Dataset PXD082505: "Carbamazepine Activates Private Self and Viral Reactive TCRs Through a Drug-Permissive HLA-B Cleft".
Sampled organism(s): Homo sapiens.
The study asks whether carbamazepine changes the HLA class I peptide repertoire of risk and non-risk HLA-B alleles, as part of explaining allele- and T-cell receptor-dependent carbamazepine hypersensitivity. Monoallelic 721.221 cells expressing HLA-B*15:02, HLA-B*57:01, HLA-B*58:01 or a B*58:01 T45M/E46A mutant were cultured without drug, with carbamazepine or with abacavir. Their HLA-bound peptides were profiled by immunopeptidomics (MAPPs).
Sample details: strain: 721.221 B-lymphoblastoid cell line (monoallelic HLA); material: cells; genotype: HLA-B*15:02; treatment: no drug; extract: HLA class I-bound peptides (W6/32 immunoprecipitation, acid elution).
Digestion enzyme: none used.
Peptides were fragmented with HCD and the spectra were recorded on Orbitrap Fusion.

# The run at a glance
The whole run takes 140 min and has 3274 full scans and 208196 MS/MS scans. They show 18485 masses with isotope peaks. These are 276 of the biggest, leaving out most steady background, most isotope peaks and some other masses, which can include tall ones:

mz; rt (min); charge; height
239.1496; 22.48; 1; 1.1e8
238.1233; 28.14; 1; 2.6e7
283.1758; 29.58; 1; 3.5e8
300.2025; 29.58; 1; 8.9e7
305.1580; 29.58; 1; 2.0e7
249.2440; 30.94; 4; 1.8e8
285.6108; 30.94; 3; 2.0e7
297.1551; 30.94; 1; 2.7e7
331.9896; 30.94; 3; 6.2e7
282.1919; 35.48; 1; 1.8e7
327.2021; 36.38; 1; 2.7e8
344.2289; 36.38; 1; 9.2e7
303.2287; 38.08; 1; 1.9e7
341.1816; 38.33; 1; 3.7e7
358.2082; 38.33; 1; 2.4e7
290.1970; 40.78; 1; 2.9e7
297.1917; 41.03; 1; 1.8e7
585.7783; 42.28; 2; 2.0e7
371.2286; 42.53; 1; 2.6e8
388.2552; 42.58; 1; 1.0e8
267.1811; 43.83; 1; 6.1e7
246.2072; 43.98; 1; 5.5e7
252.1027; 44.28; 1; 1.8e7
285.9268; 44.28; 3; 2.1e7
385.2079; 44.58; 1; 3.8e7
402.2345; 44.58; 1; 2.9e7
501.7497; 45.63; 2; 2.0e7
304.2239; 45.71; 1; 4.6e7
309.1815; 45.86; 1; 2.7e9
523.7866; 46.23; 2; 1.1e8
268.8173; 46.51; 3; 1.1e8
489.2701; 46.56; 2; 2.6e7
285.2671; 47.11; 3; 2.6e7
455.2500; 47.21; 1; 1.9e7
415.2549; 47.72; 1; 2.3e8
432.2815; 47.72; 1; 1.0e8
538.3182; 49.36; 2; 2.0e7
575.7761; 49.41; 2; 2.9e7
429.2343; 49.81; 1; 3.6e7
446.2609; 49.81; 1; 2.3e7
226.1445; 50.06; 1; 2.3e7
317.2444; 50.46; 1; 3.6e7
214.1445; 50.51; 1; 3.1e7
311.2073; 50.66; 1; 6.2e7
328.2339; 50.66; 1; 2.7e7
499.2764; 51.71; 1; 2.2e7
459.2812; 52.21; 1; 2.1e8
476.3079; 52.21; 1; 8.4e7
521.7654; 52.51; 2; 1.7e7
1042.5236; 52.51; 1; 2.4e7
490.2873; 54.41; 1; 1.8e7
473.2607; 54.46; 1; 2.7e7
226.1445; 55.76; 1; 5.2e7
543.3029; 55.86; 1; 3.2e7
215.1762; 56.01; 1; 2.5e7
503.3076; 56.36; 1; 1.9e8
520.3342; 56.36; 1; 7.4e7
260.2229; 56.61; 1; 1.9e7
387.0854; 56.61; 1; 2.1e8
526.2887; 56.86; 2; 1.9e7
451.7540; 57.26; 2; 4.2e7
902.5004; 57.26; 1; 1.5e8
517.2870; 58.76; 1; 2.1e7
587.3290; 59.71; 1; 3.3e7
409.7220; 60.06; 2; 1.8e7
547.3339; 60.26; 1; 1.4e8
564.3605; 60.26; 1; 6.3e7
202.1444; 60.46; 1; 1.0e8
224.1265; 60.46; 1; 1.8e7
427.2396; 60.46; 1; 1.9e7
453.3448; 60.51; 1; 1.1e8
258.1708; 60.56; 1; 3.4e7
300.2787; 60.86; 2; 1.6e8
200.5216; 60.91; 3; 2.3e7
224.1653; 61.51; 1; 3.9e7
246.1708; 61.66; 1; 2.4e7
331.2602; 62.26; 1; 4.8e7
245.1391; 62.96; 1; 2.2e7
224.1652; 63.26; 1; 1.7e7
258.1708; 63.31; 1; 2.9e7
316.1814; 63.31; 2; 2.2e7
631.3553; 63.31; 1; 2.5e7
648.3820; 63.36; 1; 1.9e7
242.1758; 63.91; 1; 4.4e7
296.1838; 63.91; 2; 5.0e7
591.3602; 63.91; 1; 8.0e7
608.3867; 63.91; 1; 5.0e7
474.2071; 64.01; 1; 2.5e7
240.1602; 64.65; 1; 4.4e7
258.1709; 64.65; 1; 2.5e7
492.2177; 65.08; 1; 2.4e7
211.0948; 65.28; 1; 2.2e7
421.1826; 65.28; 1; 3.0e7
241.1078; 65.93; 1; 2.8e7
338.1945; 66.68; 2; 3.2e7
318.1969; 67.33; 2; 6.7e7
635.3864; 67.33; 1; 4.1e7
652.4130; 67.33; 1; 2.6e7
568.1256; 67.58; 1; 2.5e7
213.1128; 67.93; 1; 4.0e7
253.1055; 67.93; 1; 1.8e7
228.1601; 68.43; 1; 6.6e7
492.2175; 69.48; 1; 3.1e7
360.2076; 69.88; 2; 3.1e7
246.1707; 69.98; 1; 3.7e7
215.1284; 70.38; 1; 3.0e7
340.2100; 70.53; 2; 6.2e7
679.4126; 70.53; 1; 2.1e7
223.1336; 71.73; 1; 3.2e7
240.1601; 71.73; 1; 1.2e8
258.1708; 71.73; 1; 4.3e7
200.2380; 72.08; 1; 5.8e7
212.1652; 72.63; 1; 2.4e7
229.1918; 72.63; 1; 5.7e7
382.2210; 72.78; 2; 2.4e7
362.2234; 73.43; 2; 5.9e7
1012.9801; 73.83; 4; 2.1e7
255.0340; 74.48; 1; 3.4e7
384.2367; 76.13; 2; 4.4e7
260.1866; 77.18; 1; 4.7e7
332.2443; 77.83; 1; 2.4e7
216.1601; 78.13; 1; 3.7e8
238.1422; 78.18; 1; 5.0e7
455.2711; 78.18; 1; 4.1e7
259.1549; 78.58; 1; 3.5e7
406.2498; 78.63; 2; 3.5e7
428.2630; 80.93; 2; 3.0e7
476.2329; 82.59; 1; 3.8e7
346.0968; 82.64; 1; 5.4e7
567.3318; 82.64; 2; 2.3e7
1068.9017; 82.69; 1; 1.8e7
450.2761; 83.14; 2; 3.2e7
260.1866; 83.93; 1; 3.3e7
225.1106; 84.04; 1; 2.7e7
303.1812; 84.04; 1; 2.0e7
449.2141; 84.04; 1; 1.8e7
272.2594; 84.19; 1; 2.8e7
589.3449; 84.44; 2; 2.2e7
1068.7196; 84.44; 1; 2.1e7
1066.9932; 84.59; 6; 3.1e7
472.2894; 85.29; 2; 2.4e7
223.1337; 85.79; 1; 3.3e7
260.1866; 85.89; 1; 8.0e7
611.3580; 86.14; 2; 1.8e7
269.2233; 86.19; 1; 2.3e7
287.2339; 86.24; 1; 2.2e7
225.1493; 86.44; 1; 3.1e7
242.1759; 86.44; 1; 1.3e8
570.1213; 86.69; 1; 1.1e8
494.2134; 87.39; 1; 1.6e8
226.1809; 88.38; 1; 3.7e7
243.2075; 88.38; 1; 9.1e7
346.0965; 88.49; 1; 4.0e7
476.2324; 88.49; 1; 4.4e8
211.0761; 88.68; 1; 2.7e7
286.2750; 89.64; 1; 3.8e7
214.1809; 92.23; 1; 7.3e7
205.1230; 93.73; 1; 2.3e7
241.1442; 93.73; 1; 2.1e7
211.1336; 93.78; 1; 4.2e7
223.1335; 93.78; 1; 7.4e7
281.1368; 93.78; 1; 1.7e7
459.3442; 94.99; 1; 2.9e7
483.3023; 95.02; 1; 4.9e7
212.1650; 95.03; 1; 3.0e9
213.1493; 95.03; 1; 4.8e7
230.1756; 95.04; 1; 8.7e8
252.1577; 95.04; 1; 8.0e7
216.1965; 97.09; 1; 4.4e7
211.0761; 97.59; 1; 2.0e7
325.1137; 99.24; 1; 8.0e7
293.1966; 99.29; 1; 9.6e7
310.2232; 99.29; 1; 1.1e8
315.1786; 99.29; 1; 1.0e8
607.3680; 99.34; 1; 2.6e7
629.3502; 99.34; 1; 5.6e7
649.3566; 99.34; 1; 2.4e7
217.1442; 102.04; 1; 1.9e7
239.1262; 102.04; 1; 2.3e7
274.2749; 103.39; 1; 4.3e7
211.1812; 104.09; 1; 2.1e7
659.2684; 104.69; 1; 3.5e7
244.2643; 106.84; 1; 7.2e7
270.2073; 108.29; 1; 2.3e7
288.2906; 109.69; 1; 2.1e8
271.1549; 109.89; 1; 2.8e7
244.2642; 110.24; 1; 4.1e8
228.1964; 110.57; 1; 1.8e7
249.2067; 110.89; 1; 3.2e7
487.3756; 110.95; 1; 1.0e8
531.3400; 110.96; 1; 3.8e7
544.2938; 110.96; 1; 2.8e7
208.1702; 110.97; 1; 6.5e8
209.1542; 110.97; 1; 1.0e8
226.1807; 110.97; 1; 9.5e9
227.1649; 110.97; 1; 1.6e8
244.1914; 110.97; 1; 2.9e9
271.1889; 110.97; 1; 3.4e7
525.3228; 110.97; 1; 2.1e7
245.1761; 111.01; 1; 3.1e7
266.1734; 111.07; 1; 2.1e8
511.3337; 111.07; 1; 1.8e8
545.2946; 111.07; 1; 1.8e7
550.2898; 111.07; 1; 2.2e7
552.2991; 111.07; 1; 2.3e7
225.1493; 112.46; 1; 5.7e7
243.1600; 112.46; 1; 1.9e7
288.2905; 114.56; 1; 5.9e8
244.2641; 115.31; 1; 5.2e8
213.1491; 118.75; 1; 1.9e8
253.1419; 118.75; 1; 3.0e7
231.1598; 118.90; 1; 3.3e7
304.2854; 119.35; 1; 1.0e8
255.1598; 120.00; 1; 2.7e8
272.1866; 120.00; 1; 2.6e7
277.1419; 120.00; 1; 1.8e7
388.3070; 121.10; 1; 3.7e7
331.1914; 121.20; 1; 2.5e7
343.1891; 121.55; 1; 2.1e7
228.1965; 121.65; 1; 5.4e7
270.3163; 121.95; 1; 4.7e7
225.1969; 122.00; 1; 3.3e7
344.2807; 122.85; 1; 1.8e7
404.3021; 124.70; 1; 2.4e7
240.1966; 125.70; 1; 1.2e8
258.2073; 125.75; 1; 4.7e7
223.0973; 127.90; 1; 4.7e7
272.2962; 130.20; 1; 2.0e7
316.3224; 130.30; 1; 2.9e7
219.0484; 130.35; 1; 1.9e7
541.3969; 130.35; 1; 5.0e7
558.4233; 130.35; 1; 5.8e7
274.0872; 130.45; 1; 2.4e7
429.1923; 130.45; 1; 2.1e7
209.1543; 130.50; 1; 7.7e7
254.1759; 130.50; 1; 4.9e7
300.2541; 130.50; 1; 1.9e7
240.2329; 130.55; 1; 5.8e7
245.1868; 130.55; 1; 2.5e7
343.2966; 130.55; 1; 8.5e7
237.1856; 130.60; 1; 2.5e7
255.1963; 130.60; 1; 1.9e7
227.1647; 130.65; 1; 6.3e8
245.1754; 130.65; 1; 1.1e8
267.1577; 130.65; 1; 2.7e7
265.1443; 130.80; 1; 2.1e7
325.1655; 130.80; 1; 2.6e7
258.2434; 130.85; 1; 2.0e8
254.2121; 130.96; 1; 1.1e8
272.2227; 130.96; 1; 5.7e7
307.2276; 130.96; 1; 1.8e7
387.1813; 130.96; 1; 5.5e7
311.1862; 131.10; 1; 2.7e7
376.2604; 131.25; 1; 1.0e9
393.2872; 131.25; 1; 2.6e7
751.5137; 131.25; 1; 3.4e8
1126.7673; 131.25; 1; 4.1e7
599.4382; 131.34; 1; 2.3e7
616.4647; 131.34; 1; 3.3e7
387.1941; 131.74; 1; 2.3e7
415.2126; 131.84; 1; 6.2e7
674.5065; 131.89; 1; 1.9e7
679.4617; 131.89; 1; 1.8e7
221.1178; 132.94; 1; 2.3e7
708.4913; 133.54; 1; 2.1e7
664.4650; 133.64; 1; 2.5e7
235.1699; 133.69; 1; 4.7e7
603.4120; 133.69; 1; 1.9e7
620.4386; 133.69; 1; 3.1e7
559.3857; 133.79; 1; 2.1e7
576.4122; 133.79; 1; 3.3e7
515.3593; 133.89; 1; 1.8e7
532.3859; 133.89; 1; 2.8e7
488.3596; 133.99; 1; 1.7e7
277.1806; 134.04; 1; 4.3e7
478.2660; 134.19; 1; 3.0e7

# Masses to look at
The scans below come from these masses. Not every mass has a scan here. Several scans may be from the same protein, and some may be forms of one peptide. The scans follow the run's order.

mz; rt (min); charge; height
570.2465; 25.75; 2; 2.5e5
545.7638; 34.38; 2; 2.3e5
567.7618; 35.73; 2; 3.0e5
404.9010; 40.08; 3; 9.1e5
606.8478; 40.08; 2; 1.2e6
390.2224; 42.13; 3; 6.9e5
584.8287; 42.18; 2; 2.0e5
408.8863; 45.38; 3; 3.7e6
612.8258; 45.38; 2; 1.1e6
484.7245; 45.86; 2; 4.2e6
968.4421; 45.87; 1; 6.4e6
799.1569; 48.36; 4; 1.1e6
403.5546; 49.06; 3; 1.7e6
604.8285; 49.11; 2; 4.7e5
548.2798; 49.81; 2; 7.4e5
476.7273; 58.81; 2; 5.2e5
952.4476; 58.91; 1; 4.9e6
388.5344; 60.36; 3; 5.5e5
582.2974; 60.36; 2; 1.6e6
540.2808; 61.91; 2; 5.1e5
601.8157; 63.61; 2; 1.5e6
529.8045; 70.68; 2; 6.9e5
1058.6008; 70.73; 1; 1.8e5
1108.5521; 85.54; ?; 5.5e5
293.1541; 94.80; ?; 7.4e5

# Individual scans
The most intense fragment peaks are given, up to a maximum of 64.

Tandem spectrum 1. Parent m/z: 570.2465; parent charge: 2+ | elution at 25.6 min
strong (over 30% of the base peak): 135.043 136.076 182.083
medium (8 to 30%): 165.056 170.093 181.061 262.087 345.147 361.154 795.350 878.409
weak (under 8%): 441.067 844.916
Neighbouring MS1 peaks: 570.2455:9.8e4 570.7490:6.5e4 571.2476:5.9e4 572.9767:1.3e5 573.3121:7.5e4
Assignment: NM[+15.9949]YKGGQYY [90%]
Fragment matches: 136.08 -> immonium Y | 182.08 -> y1+ | 262.09 -> b2+ | 345.15 -> y2+ | 361.15 -> b3-CH4SO+ | 795.35 -> b7+ | 878.41 -> y7+

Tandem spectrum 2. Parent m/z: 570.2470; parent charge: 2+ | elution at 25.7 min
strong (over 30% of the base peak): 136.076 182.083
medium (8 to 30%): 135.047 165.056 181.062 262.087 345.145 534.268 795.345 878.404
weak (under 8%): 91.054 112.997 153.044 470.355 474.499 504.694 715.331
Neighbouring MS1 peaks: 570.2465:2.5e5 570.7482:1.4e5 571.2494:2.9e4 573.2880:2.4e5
Same precursor as scan 1 and at about the same time. The peaks in common include scan 1's b2+, b7+, y1+, y2+ and y7+.
Assignment: NM[+15.9949]YKGGQYY [99%]
Fragment matches: 136.08 -> immonium Y | 182.08 -> y1+ | 262.09 -> b2+ | 345.15 -> y2+ | 715.33 -> y6+ | 795.35 -> b7+ | 878.40 -> y7+

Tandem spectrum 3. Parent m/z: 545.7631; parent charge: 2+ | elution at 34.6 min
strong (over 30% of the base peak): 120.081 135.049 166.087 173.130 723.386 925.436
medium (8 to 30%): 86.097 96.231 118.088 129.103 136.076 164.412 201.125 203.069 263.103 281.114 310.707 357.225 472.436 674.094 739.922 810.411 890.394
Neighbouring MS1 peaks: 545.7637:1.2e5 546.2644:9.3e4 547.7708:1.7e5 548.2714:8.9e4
Assignment: TVRGPPDSDF [98%]
Fragment matches: 120.08 -> immonium F | 166.09 -> y1+ | 173.13 -> a2+ | 201.13 -> b2+ | 263.10 -> y2-H2O+ | 281.11 -> y2+ | 357.23 -> b3+ | 723.39 -> b7+ | 810.41 -> b8+ | 890.39 -> y8+ | 925.44 -> b9+

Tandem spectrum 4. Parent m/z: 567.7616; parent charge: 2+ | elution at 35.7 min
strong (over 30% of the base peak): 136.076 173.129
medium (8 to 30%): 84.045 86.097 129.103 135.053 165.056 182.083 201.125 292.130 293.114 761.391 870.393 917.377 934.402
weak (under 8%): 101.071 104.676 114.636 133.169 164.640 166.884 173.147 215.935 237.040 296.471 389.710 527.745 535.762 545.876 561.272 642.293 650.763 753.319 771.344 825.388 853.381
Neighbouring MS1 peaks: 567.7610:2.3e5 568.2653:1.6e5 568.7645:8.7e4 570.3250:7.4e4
Assignment: SLYKDAM[+15.9949]QY [85%]; or none of these [15%]
Fragment matches: 84.05 -> immonium Q-NH3 | 86.10 -> immonium L/I | 101.07 -> immonium Q | 136.08 -> immonium Y | 173.13 -> a2+ | 182.08 -> y1+ | 201.13 -> b2+ | 292.13 -> y2-H2O+ | 293.11 -> y2-NH3+ | 535.76 -> parent-CH4SO++ | 761.39 -> b7-CH4SO+ | 771.34 -> y6+ | 825.39 -> b7+ | 917.38 -> y7-NH3+ | 934.40 -> y7+

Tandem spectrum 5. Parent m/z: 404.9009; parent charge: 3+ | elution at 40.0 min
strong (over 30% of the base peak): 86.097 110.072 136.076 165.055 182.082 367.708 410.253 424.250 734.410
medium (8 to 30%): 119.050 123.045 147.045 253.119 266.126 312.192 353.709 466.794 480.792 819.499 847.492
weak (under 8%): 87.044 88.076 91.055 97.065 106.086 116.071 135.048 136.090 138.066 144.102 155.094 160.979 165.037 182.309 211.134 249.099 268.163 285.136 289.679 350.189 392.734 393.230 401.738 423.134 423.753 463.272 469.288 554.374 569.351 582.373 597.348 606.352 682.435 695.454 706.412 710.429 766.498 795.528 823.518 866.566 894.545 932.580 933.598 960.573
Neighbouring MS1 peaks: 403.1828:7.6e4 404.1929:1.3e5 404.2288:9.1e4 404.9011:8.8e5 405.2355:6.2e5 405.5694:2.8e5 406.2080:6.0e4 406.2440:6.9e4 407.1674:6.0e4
Assignment: HQLRAQILAY [99%]
Fragment matches: 86.10 -> immonium L/I | 110.07 -> immonium H | 136.08 -> immonium Y | 182.08 -> y1+ | 249.10 -> b2-NH3+ | 253.12 -> y2+ | 266.13 -> b2+ | 268.16 -> b4++ | 367.71 -> b6++ | 424.25 -> b7++ | 469.29 -> internal QLRA | 480.79 -> b8++ | 606.35 -> b5+ | 706.41 -> a6+ | 734.41 -> b6+ | 819.50 -> a7+ | 847.49 -> b7+ | 932.58 -> a8+ | 960.57 -> b8+

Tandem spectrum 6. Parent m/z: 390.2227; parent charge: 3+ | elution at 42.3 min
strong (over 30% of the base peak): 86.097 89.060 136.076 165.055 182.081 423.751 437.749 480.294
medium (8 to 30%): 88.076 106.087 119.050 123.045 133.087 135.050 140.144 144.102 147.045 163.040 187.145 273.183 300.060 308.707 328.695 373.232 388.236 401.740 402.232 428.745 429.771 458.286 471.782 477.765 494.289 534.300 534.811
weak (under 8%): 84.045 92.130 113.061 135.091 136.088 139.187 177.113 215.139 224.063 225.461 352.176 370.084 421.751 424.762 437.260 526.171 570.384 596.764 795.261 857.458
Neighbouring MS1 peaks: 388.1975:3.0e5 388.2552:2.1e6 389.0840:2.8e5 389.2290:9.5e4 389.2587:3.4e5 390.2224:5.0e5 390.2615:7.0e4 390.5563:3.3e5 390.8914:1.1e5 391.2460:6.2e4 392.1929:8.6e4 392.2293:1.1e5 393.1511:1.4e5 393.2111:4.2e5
Assignment: TLERRFAIY [99%]
Fragment matches: 84.05 -> immonium E-H2O | 86.10 -> immonium L/I | 136.08 -> immonium Y | 182.08 -> y1+ | 187.15 -> a2+ | 215.14 -> b2+ | 328.70 -> b5++ | 402.23 -> b6++ | 428.75 -> b7-H2O++ | 437.75 -> b7++ | 477.77 -> y7++ | 494.29 -> b8++ | 534.30 -> y8++ | 857.46 -> b7-NH3+

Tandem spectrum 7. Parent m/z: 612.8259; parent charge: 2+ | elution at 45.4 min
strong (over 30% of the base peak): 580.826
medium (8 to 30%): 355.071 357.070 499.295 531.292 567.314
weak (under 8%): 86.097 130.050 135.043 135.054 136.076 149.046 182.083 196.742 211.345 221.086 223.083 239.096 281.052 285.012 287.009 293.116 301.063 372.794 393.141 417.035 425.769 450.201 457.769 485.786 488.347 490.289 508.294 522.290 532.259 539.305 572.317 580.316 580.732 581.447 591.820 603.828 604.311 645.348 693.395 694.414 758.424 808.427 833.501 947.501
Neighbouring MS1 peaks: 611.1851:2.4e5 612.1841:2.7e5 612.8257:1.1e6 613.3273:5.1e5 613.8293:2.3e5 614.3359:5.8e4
Assignment: M[+15.9949]LRDIIREY [99%]
Fragment matches: 86.10 -> immonium L/I | 136.08 -> immonium Y | 182.08 -> y1+ | 293.12 -> y2-H2O+ | 450.20 -> y3-NH3+ | 457.77 -> b7++ | 522.29 -> b8++ | 532.26 -> b4+ | 539.31 -> y8++ | 580.32 -> y4+ | 580.83 -> parent-CH4SO++ | 603.83 -> parent-H2O++ | 604.31 -> parent-NH3++ | 645.35 -> b5+ | 693.40 -> y5+ | 758.42 -> b6+ | 808.43 -> y6+ | 947.50 -> y7-NH3+

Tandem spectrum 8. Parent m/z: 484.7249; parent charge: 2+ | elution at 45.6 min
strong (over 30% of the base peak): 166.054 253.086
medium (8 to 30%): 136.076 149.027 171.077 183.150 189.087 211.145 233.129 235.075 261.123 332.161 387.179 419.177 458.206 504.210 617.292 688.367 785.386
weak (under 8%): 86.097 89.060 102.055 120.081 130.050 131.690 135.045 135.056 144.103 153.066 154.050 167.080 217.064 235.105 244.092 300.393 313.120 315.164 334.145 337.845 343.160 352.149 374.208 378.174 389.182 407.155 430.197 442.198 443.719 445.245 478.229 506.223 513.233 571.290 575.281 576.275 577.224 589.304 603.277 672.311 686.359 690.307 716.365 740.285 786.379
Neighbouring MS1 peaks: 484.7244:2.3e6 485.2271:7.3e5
Assignment: LPYAGDVSM[+15.9949] [99%]
Fragment matches: 86.10 -> immonium L/I | 102.06 -> y1-CH4SO+ | 136.08 -> immonium Y | 166.05 -> y1+ | 183.15 -> a2+ | 189.09 -> y2-CH4SO+ | 211.15 -> b2+ | 233.13 -> internal PY-CO | 235.08 -> y2-H2O+ | 244.09 -> internal AGD | 253.09 -> y2+ | 261.12 -> internal PY | 332.16 -> internal PYA | 334.15 -> y3-H2O+ | 343.16 -> internal AGDV | 374.21 -> b3+ | 389.18 -> internal PYAG | 407.16 -> internal YAGD | 445.25 -> b4+ | 504.21 -> internal PYAGD | 577.22 -> y6-H2O+ | 603.28 -> internal PYAGDV | 617.29 -> b6+ | 688.37 -> a7+ | 716.37 -> b7+ | 785.39 -> b8-H2O+

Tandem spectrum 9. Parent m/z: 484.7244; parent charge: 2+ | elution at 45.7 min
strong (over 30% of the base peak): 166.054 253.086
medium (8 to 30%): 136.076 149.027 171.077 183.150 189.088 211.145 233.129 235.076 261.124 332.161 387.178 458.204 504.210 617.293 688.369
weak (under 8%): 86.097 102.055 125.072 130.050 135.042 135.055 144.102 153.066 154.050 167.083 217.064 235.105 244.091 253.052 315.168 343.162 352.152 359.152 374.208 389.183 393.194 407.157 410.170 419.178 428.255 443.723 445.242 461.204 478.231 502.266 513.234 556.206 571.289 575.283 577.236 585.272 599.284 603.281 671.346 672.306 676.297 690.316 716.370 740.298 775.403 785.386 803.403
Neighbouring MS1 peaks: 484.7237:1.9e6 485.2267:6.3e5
The same precursor as scan 8 and at about the same time. Recurring here: that scan's b2+, b3+, b4+, b6+, b7+, y1+ and y2+.
Assignment: LPYAGDVSM[+15.9949] [99%]
Fragment matches: 86.10 -> immonium L/I | 102.06 -> y1-CH4SO+ | 136.08 -> immonium Y | 166.05 -> y1+ | 183.15 -> a2+ | 189.09 -> y2-CH4SO+ | 211.15 -> b2+ | 233.13 -> internal PY-CO | 235.08 -> y2-H2O+ | 244.09 -> internal AGD | 253.09 -> y2+ | 261.12 -> internal PY | 332.16 -> internal PYA | 343.16 -> internal AGDV | 352.15 -> y3+ | 374.21 -> b3+ | 389.18 -> internal PYAG | 407.16 -> internal YAGD | 445.24 -> b4+ | 502.27 -> b5+ | 504.21 -> internal PYAGD | 577.24 -> y6-H2O+ | 599.28 -> b6-H2O+ | 603.28 -> internal PYAGDV | 617.29 -> b6+ | 688.37 -> a7+ | 716.37 -> b7+ | 740.30 -> y7-H2O+ | 775.40 -> a8+ | 785.39 -> b8-H2O+ | 803.40 -> b8+

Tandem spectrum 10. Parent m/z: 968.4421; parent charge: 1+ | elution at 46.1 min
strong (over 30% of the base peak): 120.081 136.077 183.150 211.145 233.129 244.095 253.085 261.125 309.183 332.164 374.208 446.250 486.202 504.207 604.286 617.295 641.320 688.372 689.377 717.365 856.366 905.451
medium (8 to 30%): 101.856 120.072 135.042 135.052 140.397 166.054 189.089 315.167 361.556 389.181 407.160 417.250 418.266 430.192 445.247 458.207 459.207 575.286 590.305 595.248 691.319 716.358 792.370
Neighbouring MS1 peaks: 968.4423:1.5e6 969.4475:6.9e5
Same neutral mass as scan 8, in a different charge state and at about the same time. Recurring here: scan 8's b2+, b3+, b4+, b6+, b7+, y1+ and y2+.
Assignment: LPYAGDVSM[+15.9949] [99%]
Fragment matches: 136.08 -> immonium Y | 166.05 -> y1+ | 183.15 -> a2+ | 189.09 -> y2-CH4SO+ | 211.15 -> b2+ | 244.10 -> internal AGD | 253.09 -> y2+ | 332.16 -> internal PYA | 374.21 -> b3+ | 389.18 -> internal PYAG | 407.16 -> internal YAGD | 417.25 -> a4+ | 445.25 -> b4+ | 504.21 -> internal PYAGD | 595.25 -> y6+ | 617.30 -> b6+ | 688.37 -> a7+ | 716.36 -> b7+

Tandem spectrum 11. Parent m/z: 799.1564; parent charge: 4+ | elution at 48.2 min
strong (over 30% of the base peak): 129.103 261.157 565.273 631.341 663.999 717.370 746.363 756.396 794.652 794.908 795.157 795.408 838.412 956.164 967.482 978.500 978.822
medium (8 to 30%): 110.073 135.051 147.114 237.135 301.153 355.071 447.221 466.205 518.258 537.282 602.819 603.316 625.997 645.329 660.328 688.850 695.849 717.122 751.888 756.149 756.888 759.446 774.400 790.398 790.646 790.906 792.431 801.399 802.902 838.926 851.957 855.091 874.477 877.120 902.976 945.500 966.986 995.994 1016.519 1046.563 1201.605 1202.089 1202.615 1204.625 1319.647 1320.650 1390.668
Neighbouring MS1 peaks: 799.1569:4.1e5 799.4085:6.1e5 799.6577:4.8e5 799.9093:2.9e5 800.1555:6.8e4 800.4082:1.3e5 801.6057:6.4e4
Assignment: no reliable match

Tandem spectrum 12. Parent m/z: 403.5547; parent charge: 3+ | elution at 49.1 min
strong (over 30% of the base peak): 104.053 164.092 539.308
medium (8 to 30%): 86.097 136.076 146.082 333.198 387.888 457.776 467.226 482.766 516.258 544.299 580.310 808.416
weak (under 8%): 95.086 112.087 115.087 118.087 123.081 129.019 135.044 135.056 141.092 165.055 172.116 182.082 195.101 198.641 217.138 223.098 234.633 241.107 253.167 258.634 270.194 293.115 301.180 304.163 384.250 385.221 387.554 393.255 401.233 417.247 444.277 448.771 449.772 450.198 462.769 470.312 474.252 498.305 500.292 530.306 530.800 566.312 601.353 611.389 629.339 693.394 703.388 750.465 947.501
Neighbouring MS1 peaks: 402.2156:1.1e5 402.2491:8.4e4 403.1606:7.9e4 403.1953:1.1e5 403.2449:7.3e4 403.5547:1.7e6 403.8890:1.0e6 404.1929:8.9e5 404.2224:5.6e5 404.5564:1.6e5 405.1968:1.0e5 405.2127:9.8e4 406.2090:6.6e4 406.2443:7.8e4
Compared with scan 7, the neutral mass is about 15.99 Da lighter. Shared peaks include that scan's y1+, y4+, y5+, y6+ and y8++. Shifted by that mass, divided by the ion's charge: that scan's b4+ to 516.26, b7++ to 449.77.
Assignment: MLRDIIREY [99%]
Fragment matches: 86.10 -> immonium L/I | 104.05 -> immonium M | 112.09 -> immonium R-NH3 | 136.08 -> immonium Y | 182.08 -> y1+ | 217.14 -> a2+ | 258.63 -> b4++ | 270.19 -> internal LR | 293.12 -> y2-H2O+ | 385.22 -> internal LRD | 401.23 -> b3+ | 449.77 -> b7++ | 450.20 -> y3-NH3+ | 467.23 -> y3+ | 474.25 -> y7-NH3++ | 482.77 -> y7++ | 498.31 -> internal LRDI | 516.26 -> b4+ | 530.31 -> y8-H2O++ | 530.80 -> y8-NH3++ | 539.31 -> y8++ | 580.31 -> y4+ | 693.39 -> y5+ | 808.42 -> y6+ | 947.50 -> y7-NH3+

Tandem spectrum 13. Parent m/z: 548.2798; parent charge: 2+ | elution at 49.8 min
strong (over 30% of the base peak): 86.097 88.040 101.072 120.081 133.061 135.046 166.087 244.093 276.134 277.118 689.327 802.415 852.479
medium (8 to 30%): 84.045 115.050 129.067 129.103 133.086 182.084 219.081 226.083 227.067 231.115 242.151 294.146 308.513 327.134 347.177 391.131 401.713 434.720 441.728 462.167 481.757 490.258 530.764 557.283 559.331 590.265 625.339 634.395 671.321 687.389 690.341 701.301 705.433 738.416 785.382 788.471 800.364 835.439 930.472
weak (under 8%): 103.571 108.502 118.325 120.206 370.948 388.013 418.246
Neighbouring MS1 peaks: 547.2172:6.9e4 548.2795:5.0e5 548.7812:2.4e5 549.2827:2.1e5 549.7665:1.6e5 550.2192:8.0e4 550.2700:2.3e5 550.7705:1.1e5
Assignment: DQM[+15.9949]AKVLQF [99%]
Fragment matches: 84.05 -> immonium Q-NH3 | 86.10 -> immonium L/I | 88.04 -> a1+ | 101.07 -> immonium Q | 120.08 -> immonium F | 166.09 -> y1+ | 219.08 -> internal M[+15.9949]A | 226.08 -> b2-H2O+ | 227.07 -> b2-NH3+ | 242.15 -> internal LQ | 244.09 -> b2+ | 276.13 -> y2-H2O+ | 277.12 -> y2-NH3+ | 294.15 -> y2+ | 327.13 -> b3-CH4SO+ | 347.18 -> internal M[+15.9949]AK | 391.13 -> b3+ | 401.71 -> b7++ | 462.17 -> b4+ | 590.27 -> b5+ | 634.40 -> y5+ | 671.32 -> b6-H2O+ | 689.33 -> b6+ | 705.43 -> y6+ | 738.42 -> b7-CH4SO+ | 785.38 -> b7-NH3+ | 788.47 -> y7-CH4SO+ | 802.42 -> b7+ | 835.44 -> y7-NH3+ | 852.48 -> y7+ | 930.47 -> b8+

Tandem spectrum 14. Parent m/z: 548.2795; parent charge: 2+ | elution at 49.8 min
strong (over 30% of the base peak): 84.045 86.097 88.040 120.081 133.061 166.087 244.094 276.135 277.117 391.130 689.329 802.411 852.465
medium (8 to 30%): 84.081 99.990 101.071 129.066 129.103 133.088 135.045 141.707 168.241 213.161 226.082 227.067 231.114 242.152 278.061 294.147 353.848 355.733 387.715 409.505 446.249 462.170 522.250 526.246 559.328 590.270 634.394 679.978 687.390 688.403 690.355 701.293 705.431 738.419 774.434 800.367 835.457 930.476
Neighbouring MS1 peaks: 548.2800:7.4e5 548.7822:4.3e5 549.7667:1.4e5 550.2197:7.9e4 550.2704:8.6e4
Same precursor as scan 13 and at about the same time. Shared peaks include that scan's b6+, b7+, b8+, y1+, y2+, y5+, y6+ and y7+.
Assignment: DQM[+15.9949]AKVLQF [99%]
Fragment matches: 84.05 -> immonium Q-NH3 | 84.08 -> immonium K-NH3 | 86.10 -> immonium L/I | 88.04 -> a1+ | 101.07 -> immonium Q | 120.08 -> immonium F | 166.09 -> y1+ | 213.16 -> internal VL | 226.08 -> b2-H2O+ | 227.07 -> b2-NH3+ | 242.15 -> internal LQ | 244.09 -> b2+ | 276.14 -> y2-H2O+ | 277.12 -> y2-NH3+ | 294.15 -> y2+ | 391.13 -> b3+ | 462.17 -> b4+ | 590.27 -> b5+ | 634.39 -> y5+ | 688.40 -> y6-NH3+ | 689.33 -> b6+ | 705.43 -> y6+ | 738.42 -> b7-CH4SO+ | 802.41 -> b7+ | 852.47 -> y7+ | 930.48 -> b8+

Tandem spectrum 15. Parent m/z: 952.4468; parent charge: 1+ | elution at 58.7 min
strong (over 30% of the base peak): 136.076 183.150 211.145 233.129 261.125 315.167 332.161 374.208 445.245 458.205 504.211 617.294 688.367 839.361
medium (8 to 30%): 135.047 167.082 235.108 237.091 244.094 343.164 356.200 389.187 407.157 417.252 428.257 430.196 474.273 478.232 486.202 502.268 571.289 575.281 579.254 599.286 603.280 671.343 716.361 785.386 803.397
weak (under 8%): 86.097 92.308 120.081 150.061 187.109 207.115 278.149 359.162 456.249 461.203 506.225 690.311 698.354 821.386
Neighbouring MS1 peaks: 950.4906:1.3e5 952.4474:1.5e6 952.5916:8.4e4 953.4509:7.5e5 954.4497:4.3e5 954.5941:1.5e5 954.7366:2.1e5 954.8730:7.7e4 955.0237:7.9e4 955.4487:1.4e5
Compared with scan 9, this peptide measures about 15.99 Da lighter. Shared peaks include that scan's b2+, b3+, b4+, b5+, b6+, b7+ and b8+. Moved by the same mass: that scan's y1+ to 150.06, y2+ to 237.09.
Assignment: LPYAGDVSM [99%]
Fragment matches: 86.10 -> immonium L/I | 136.08 -> immonium Y | 150.06 -> y1+ | 183.15 -> a2+ | 211.15 -> b2+ | 237.09 -> y2+ | 244.09 -> internal AGD | 332.16 -> internal PYA | 343.16 -> internal AGDV | 374.21 -> b3+ | 407.16 -> internal YAGD | 417.25 -> a4+ | 445.25 -> b4+ | 474.27 -> a5+ | 502.27 -> b5+ | 504.21 -> internal PYAGD | 599.29 -> b6-H2O+ | 603.28 -> internal PYAGDV | 617.29 -> b6+ | 688.37 -> a7+ | 698.35 -> b7-H2O+ | 716.36 -> b7+ | 785.39 -> b8-H2O+ | 803.40 -> b8+ | 839.36 -> y8+

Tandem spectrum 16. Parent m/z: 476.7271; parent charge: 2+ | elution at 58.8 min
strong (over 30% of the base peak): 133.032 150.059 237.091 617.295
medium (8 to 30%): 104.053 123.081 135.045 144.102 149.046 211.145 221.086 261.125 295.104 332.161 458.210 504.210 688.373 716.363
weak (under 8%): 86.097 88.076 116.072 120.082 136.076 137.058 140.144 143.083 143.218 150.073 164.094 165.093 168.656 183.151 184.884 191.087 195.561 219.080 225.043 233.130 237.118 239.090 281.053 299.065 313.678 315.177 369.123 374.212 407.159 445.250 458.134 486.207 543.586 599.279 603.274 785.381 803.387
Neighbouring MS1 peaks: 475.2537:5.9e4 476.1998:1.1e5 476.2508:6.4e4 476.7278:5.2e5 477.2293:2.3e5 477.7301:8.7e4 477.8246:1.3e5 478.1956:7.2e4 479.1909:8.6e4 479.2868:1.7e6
Same neutral mass as scan 15, at another charge and at about the same time. The peaks in common include scan 15's b2+, b3+, b4+, b6+, b7+, b8+, y1+ and y2+.
Assignment: LPYAGDVSM [99%]
Fragment matches: 86.10 -> immonium L/I | 104.05 -> immonium M | 136.08 -> immonium Y | 150.06 -> y1+ | 183.15 -> a2+ | 211.15 -> b2+ | 219.08 -> y2-H2O+ | 233.13 -> internal PY-CO | 237.09 -> y2+ | 261.13 -> internal PY | 332.16 -> internal PYA | 374.21 -> b3+ | 407.16 -> internal YAGD | 445.25 -> b4+ | 504.21 -> internal PYAGD | 599.28 -> b6-H2O+ | 603.27 -> internal PYAGDV | 617.30 -> b6+ | 688.37 -> a7+ | 716.36 -> b7+ | 785.38 -> b8-H2O+ | 803.39 -> b8+

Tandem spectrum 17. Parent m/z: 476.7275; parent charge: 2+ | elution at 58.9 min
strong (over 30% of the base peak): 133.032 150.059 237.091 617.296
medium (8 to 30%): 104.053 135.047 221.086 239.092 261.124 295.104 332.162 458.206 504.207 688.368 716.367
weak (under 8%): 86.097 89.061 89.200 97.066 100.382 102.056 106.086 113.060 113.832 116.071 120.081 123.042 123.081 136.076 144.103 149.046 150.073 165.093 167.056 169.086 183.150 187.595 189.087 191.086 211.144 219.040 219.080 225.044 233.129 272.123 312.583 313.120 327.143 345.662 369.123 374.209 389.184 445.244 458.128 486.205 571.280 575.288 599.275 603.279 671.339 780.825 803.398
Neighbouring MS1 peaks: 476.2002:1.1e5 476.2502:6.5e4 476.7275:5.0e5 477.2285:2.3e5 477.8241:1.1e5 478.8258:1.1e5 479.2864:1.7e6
The same precursor as scan 16 and at about the same time. Shared peaks include scan 16's b2+, b3+, b4+, b6+, b7+, b8+, y1+ and y2+.
Assignment: LPYAGDVSM [99%]
Fragment matches: 86.10 -> immonium L/I | 104.05 -> immonium M | 136.08 -> immonium Y | 150.06 -> y1+ | 183.15 -> a2+ | 211.14 -> b2+ | 219.08 -> y2-H2O+ | 233.13 -> internal PY-CO | 237.09 -> y2+ | 261.12 -> internal PY | 272.12 -> internal GDV | 332.16 -> internal PYA | 374.21 -> b3+ | 389.18 -> internal PYAG | 445.24 -> b4+ | 504.21 -> internal PYAGD | 603.28 -> internal PYAGDV | 617.30 -> b6+ | 688.37 -> a7+ | 716.37 -> b7+ | 803.40 -> b8+

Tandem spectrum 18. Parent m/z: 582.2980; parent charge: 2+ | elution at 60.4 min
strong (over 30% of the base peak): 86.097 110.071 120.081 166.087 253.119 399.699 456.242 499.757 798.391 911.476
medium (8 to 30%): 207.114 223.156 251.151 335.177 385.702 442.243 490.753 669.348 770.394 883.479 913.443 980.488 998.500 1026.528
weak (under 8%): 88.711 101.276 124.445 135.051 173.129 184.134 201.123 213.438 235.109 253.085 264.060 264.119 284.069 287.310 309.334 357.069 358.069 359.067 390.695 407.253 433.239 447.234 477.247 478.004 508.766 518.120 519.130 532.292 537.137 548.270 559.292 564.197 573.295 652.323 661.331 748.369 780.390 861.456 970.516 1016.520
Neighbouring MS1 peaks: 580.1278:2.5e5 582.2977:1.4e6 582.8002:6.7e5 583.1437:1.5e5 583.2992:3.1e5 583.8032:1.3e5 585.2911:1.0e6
Assignment: HIRFDEISF [99%]
Fragment matches: 86.10 -> immonium L/I | 110.07 -> immonium H | 120.08 -> immonium F | 166.09 -> y1+ | 173.13 -> internal IS-CO | 201.12 -> internal IS | 223.16 -> a2+ | 235.11 -> y2-H2O+ | 251.15 -> b2+ | 253.12 -> y2+ | 335.18 -> b5++ | 390.70 -> b6-H2O++ | 399.70 -> b6++ | 407.25 -> b3+ | 447.23 -> b7-H2O++ | 456.24 -> b7++ | 490.75 -> b8-H2O++ | 499.76 -> b8++ | 532.29 -> internal IRFD | 573.30 -> parent-H2O++ | 652.32 -> b5-NH3+ | 669.35 -> b5+ | 770.39 -> a6+ | 798.39 -> b6+ | 883.48 -> a7+ | 911.48 -> b7+ | 913.44 -> y7+ | 970.52 -> a8+ | 980.49 -> b8-H2O+ | 998.50 -> b8+ | 1026.53 -> y8+

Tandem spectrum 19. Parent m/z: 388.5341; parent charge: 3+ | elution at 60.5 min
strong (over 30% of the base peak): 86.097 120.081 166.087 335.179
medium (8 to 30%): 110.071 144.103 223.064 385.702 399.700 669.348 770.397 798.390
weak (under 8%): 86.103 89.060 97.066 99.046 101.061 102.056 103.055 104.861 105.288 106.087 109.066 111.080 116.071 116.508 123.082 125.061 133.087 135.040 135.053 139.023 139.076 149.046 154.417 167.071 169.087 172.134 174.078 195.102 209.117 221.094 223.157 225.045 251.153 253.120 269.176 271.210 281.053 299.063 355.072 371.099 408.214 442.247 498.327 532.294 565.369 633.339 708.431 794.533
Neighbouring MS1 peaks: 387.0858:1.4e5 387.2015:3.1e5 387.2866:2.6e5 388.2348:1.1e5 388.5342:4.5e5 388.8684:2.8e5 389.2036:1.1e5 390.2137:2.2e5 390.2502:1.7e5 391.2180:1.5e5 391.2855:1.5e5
The same neutral mass as scan 18, in a different charge state and at about the same time. Recurring here: scan 18's b2+, b5+, b5++, b6+, b6++, y1+ and y2+.
Assignment: HIRFDEISF [98%]
Fragment matches: 86.10 -> immonium L/I | 102.06 -> immonium E | 110.07 -> immonium H | 120.08 -> immonium F | 166.09 -> y1+ | 223.16 -> a2+ | 251.15 -> b2+ | 253.12 -> y2+ | 335.18 -> b5++ | 399.70 -> b6++ | 532.29 -> internal IRFD | 669.35 -> b5+ | 770.40 -> a6+ | 798.39 -> b6+

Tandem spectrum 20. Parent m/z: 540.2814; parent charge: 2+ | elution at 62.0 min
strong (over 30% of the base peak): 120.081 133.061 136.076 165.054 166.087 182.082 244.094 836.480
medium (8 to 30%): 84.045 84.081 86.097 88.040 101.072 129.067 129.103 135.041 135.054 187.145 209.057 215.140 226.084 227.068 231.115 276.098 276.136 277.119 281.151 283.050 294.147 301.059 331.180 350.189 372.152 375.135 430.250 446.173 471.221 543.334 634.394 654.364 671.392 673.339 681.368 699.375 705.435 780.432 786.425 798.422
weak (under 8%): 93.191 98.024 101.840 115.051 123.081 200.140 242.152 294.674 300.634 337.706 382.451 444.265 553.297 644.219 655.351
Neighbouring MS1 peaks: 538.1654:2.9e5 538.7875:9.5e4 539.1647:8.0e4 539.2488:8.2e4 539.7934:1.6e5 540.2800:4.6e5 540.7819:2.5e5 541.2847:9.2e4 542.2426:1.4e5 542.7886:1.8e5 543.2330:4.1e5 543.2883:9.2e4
Relative to scan 14, the neutral mass is about 16.00 Da lighter. Recurring here: scan 14's b2+, y1+, y2+, y5+ and y6+. Moved by the same mass: scan 14's b3+ to 375.14, b4+ to 446.17, b6+ to 673.34, b7+ to 786.43, y7+ to 836.48.
Assignment: DQMAKVLQF [99%]
Fragment matches: 84.05 -> immonium Q-NH3 | 84.08 -> immonium K-NH3 | 86.10 -> immonium L/I | 88.04 -> a1+ | 101.07 -> immonium Q | 120.08 -> immonium F | 166.09 -> y1+ | 226.08 -> b2-H2O+ | 227.07 -> b2-NH3+ | 244.09 -> b2+ | 276.14 -> y2-H2O+ | 277.12 -> y2-NH3+ | 294.15 -> y2+ | 331.18 -> internal MAK | 375.14 -> b3+ | 430.25 -> internal MAKV | 446.17 -> b4+ | 634.39 -> y5+ | 673.34 -> b6+ | 705.44 -> y6+ | 786.43 -> b7+ | 836.48 -> y7+

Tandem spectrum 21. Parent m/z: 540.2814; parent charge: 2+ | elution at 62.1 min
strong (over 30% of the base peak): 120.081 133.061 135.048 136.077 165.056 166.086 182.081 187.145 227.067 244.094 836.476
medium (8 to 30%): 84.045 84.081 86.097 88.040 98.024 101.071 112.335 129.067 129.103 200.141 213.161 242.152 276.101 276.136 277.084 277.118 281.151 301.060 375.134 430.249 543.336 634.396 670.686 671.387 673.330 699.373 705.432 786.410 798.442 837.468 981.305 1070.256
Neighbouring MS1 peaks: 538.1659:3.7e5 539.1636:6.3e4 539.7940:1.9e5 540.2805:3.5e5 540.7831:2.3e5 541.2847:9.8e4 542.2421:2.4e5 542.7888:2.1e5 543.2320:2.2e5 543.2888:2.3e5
The same precursor as scan 20 and at about the same time. Recurring here: that scan's b2+, b3+, b6+, b7+, y1+, y5+, y6+ and y7+.
Assignment: DQMAKVLQF [99%]
Fragment matches: 84.05 -> immonium Q-NH3 | 84.08 -> immonium K-NH3 | 86.10 -> immonium L/I | 88.04 -> a1+ | 101.07 -> immonium Q | 120.08 -> immonium F | 166.09 -> y1+ | 227.07 -> b2-NH3+ | 244.09 -> b2+ | 276.14 -> y2-H2O+ | 277.12 -> y2-NH3+ | 375.13 -> b3+ | 430.25 -> internal MAKV | 634.40 -> y5+ | 673.33 -> b6+ | 705.43 -> y6+ | 786.41 -> b7+ | 836.48 -> y7+

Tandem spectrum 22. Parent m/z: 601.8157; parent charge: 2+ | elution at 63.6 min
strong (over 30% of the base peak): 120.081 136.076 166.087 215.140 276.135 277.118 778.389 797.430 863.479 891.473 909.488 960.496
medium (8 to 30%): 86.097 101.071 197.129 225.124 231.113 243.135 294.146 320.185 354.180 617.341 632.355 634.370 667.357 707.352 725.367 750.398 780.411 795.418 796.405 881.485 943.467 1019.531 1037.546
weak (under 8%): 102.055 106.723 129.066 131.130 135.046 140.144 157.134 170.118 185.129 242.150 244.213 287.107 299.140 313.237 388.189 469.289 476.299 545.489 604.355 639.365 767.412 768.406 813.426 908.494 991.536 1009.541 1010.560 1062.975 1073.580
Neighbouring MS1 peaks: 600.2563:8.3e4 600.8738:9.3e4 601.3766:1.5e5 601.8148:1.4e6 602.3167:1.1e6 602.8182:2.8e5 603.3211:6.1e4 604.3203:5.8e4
Assignment: ELYYRAIQF [99%]
Fragment matches: 86.10 -> immonium L/I | 101.07 -> immonium Q | 102.06 -> a1+ | 120.08 -> immonium F | 136.08 -> immonium Y | 157.13 -> internal AI-CO | 166.09 -> y1+ | 185.13 -> internal AI | 215.14 -> a2+ | 225.12 -> b2-H2O+ | 242.15 -> internal IQ | 243.14 -> b2+ | 276.14 -> y2-H2O+ | 277.12 -> y2-NH3+ | 294.15 -> y2+ | 354.18 -> b5-H2O++ | 388.19 -> b3-H2O+ | 469.29 -> internal RAIQ | 617.34 -> y5-NH3+ | 634.37 -> y5+ | 707.35 -> b5-H2O+ | 725.37 -> b5+ | 768.41 -> a6+ | 778.39 -> b6-H2O+ | 780.41 -> y6-NH3+ | 796.41 -> b6+ | 797.43 -> y6+ | 891.47 -> b7-H2O+ | 909.49 -> b7+ | 943.47 -> y7-NH3+ | 960.50 -> y7+ | 1019.53 -> b8-H2O+ | 1037.55 -> b8+ | 1073.58 -> y8+

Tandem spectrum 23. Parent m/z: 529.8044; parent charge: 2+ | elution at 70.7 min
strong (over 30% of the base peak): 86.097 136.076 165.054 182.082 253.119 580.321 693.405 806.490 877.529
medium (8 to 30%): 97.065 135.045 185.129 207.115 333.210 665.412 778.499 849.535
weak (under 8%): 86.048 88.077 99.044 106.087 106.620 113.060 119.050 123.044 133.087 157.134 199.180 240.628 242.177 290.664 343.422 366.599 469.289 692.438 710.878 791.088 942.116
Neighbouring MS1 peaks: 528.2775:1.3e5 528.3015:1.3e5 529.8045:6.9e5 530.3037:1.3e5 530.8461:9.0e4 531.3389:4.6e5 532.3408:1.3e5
Relative to scan 5, the neutral mass is about 154.09 Da lighter. The peaks in common include scan 5's y1+ and y2+. Shifted by that mass, divided by the ion's charge: scan 5's b6+ to 580.32 (b5+ here), b6++ to 290.66 (b5++ here), b7+ to 693.41 (b6+ here), b8+ to 806.49 (b7+ here).
Assignment: [-17.0265]-QLRAQILAY [98%]
Fragment matches: 86.10 -> immonium L/I | 136.08 -> immonium Y | 157.13 -> internal LA-CO | 182.08 -> y1+ | 185.13 -> internal LA | 207.12 -> b2-H2O+ | 253.12 -> y2+ | 290.66 -> b5++ | 469.29 -> internal LRAQ | 580.32 -> b5+ | 665.41 -> a6+ | 693.41 -> b6+ | 778.50 -> a7+ | 806.49 -> b7+ | 849.54 -> a8+ | 877.53 -> b8+

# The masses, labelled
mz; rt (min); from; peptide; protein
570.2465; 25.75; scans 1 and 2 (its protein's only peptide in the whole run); NM[+15.9949]YKGGQYY; GPKOW (rests on one peptide)
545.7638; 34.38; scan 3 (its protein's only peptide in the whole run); TVRGPPDSDF; UBE2J1 (rests on one peptide)
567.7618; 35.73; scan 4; SLYKDAM[+15.9949]QY; CLTC
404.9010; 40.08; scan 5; HQLRAQILAY; SMARCA2
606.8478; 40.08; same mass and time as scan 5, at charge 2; HQLRAQILAY; SMARCA2
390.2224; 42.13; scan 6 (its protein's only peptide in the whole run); TLERRFAIY; XPC (rests on one peptide)
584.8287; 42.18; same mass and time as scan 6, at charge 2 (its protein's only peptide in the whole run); TLERRFAIY; XPC (rests on one peptide)
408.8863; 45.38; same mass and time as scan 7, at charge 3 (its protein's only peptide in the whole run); M[+15.9949]LRDIIREY; MAGED1 (rests on one peptide)
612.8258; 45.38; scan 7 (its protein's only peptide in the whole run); M[+15.9949]LRDIIREY; MAGED1 (rests on one peptide)
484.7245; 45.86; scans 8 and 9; LPYAGDVSM[+15.9949]; SERPINB2
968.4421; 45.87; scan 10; LPYAGDVSM[+15.9949]; SERPINB2
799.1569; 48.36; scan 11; unassigned; -
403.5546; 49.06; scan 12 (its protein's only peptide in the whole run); MLRDIIREY; MAGED1 (rests on one peptide)
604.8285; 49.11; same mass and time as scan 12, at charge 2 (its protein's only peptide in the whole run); MLRDIIREY; MAGED1 (rests on one peptide)
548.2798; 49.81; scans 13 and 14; DQM[+15.9949]AKVLQF; SERPINB2
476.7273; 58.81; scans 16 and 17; LPYAGDVSM; SERPINB2
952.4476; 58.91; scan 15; LPYAGDVSM; SERPINB2
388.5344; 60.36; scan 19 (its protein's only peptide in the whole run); HIRFDEISF; SSRP1 (rests on one peptide)
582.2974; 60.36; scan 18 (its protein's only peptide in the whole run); HIRFDEISF; SSRP1 (rests on one peptide)
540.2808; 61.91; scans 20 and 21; DQMAKVLQF; SERPINB2
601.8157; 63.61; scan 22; ELYYRAIQF; CLTC
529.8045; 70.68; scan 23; [-17.0265]-QLRAQILAY; SMARCA2
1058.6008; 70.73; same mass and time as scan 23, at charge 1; [-17.0265]-QLRAQILAY; SMARCA2
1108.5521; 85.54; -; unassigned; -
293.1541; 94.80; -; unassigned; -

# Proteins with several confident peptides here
- Scans 4 and 22: 2 peptides of Clathrin heavy chain 1 (CLTC, Q00610). These scans cover residues 1402-1410 and 1532-1540 of its 1675 residues.
- Scans 5 and 23: 2 peptides of SWI/SNF-related matrix-associated actin-dependent regulator of chromatin subfamily A member 2 (SMARCA2, P51531). These scans cover residues 180-189 of its 1590 residues.
- Scans 8, 9, 10, 13, 14, 15, 16, 17, 20 and 21: 2 peptides of Plasminogen activator inhibitor 2 (SERPINB2, P05120). These scans cover residues 52-60 and 256-264 of its 415 residues.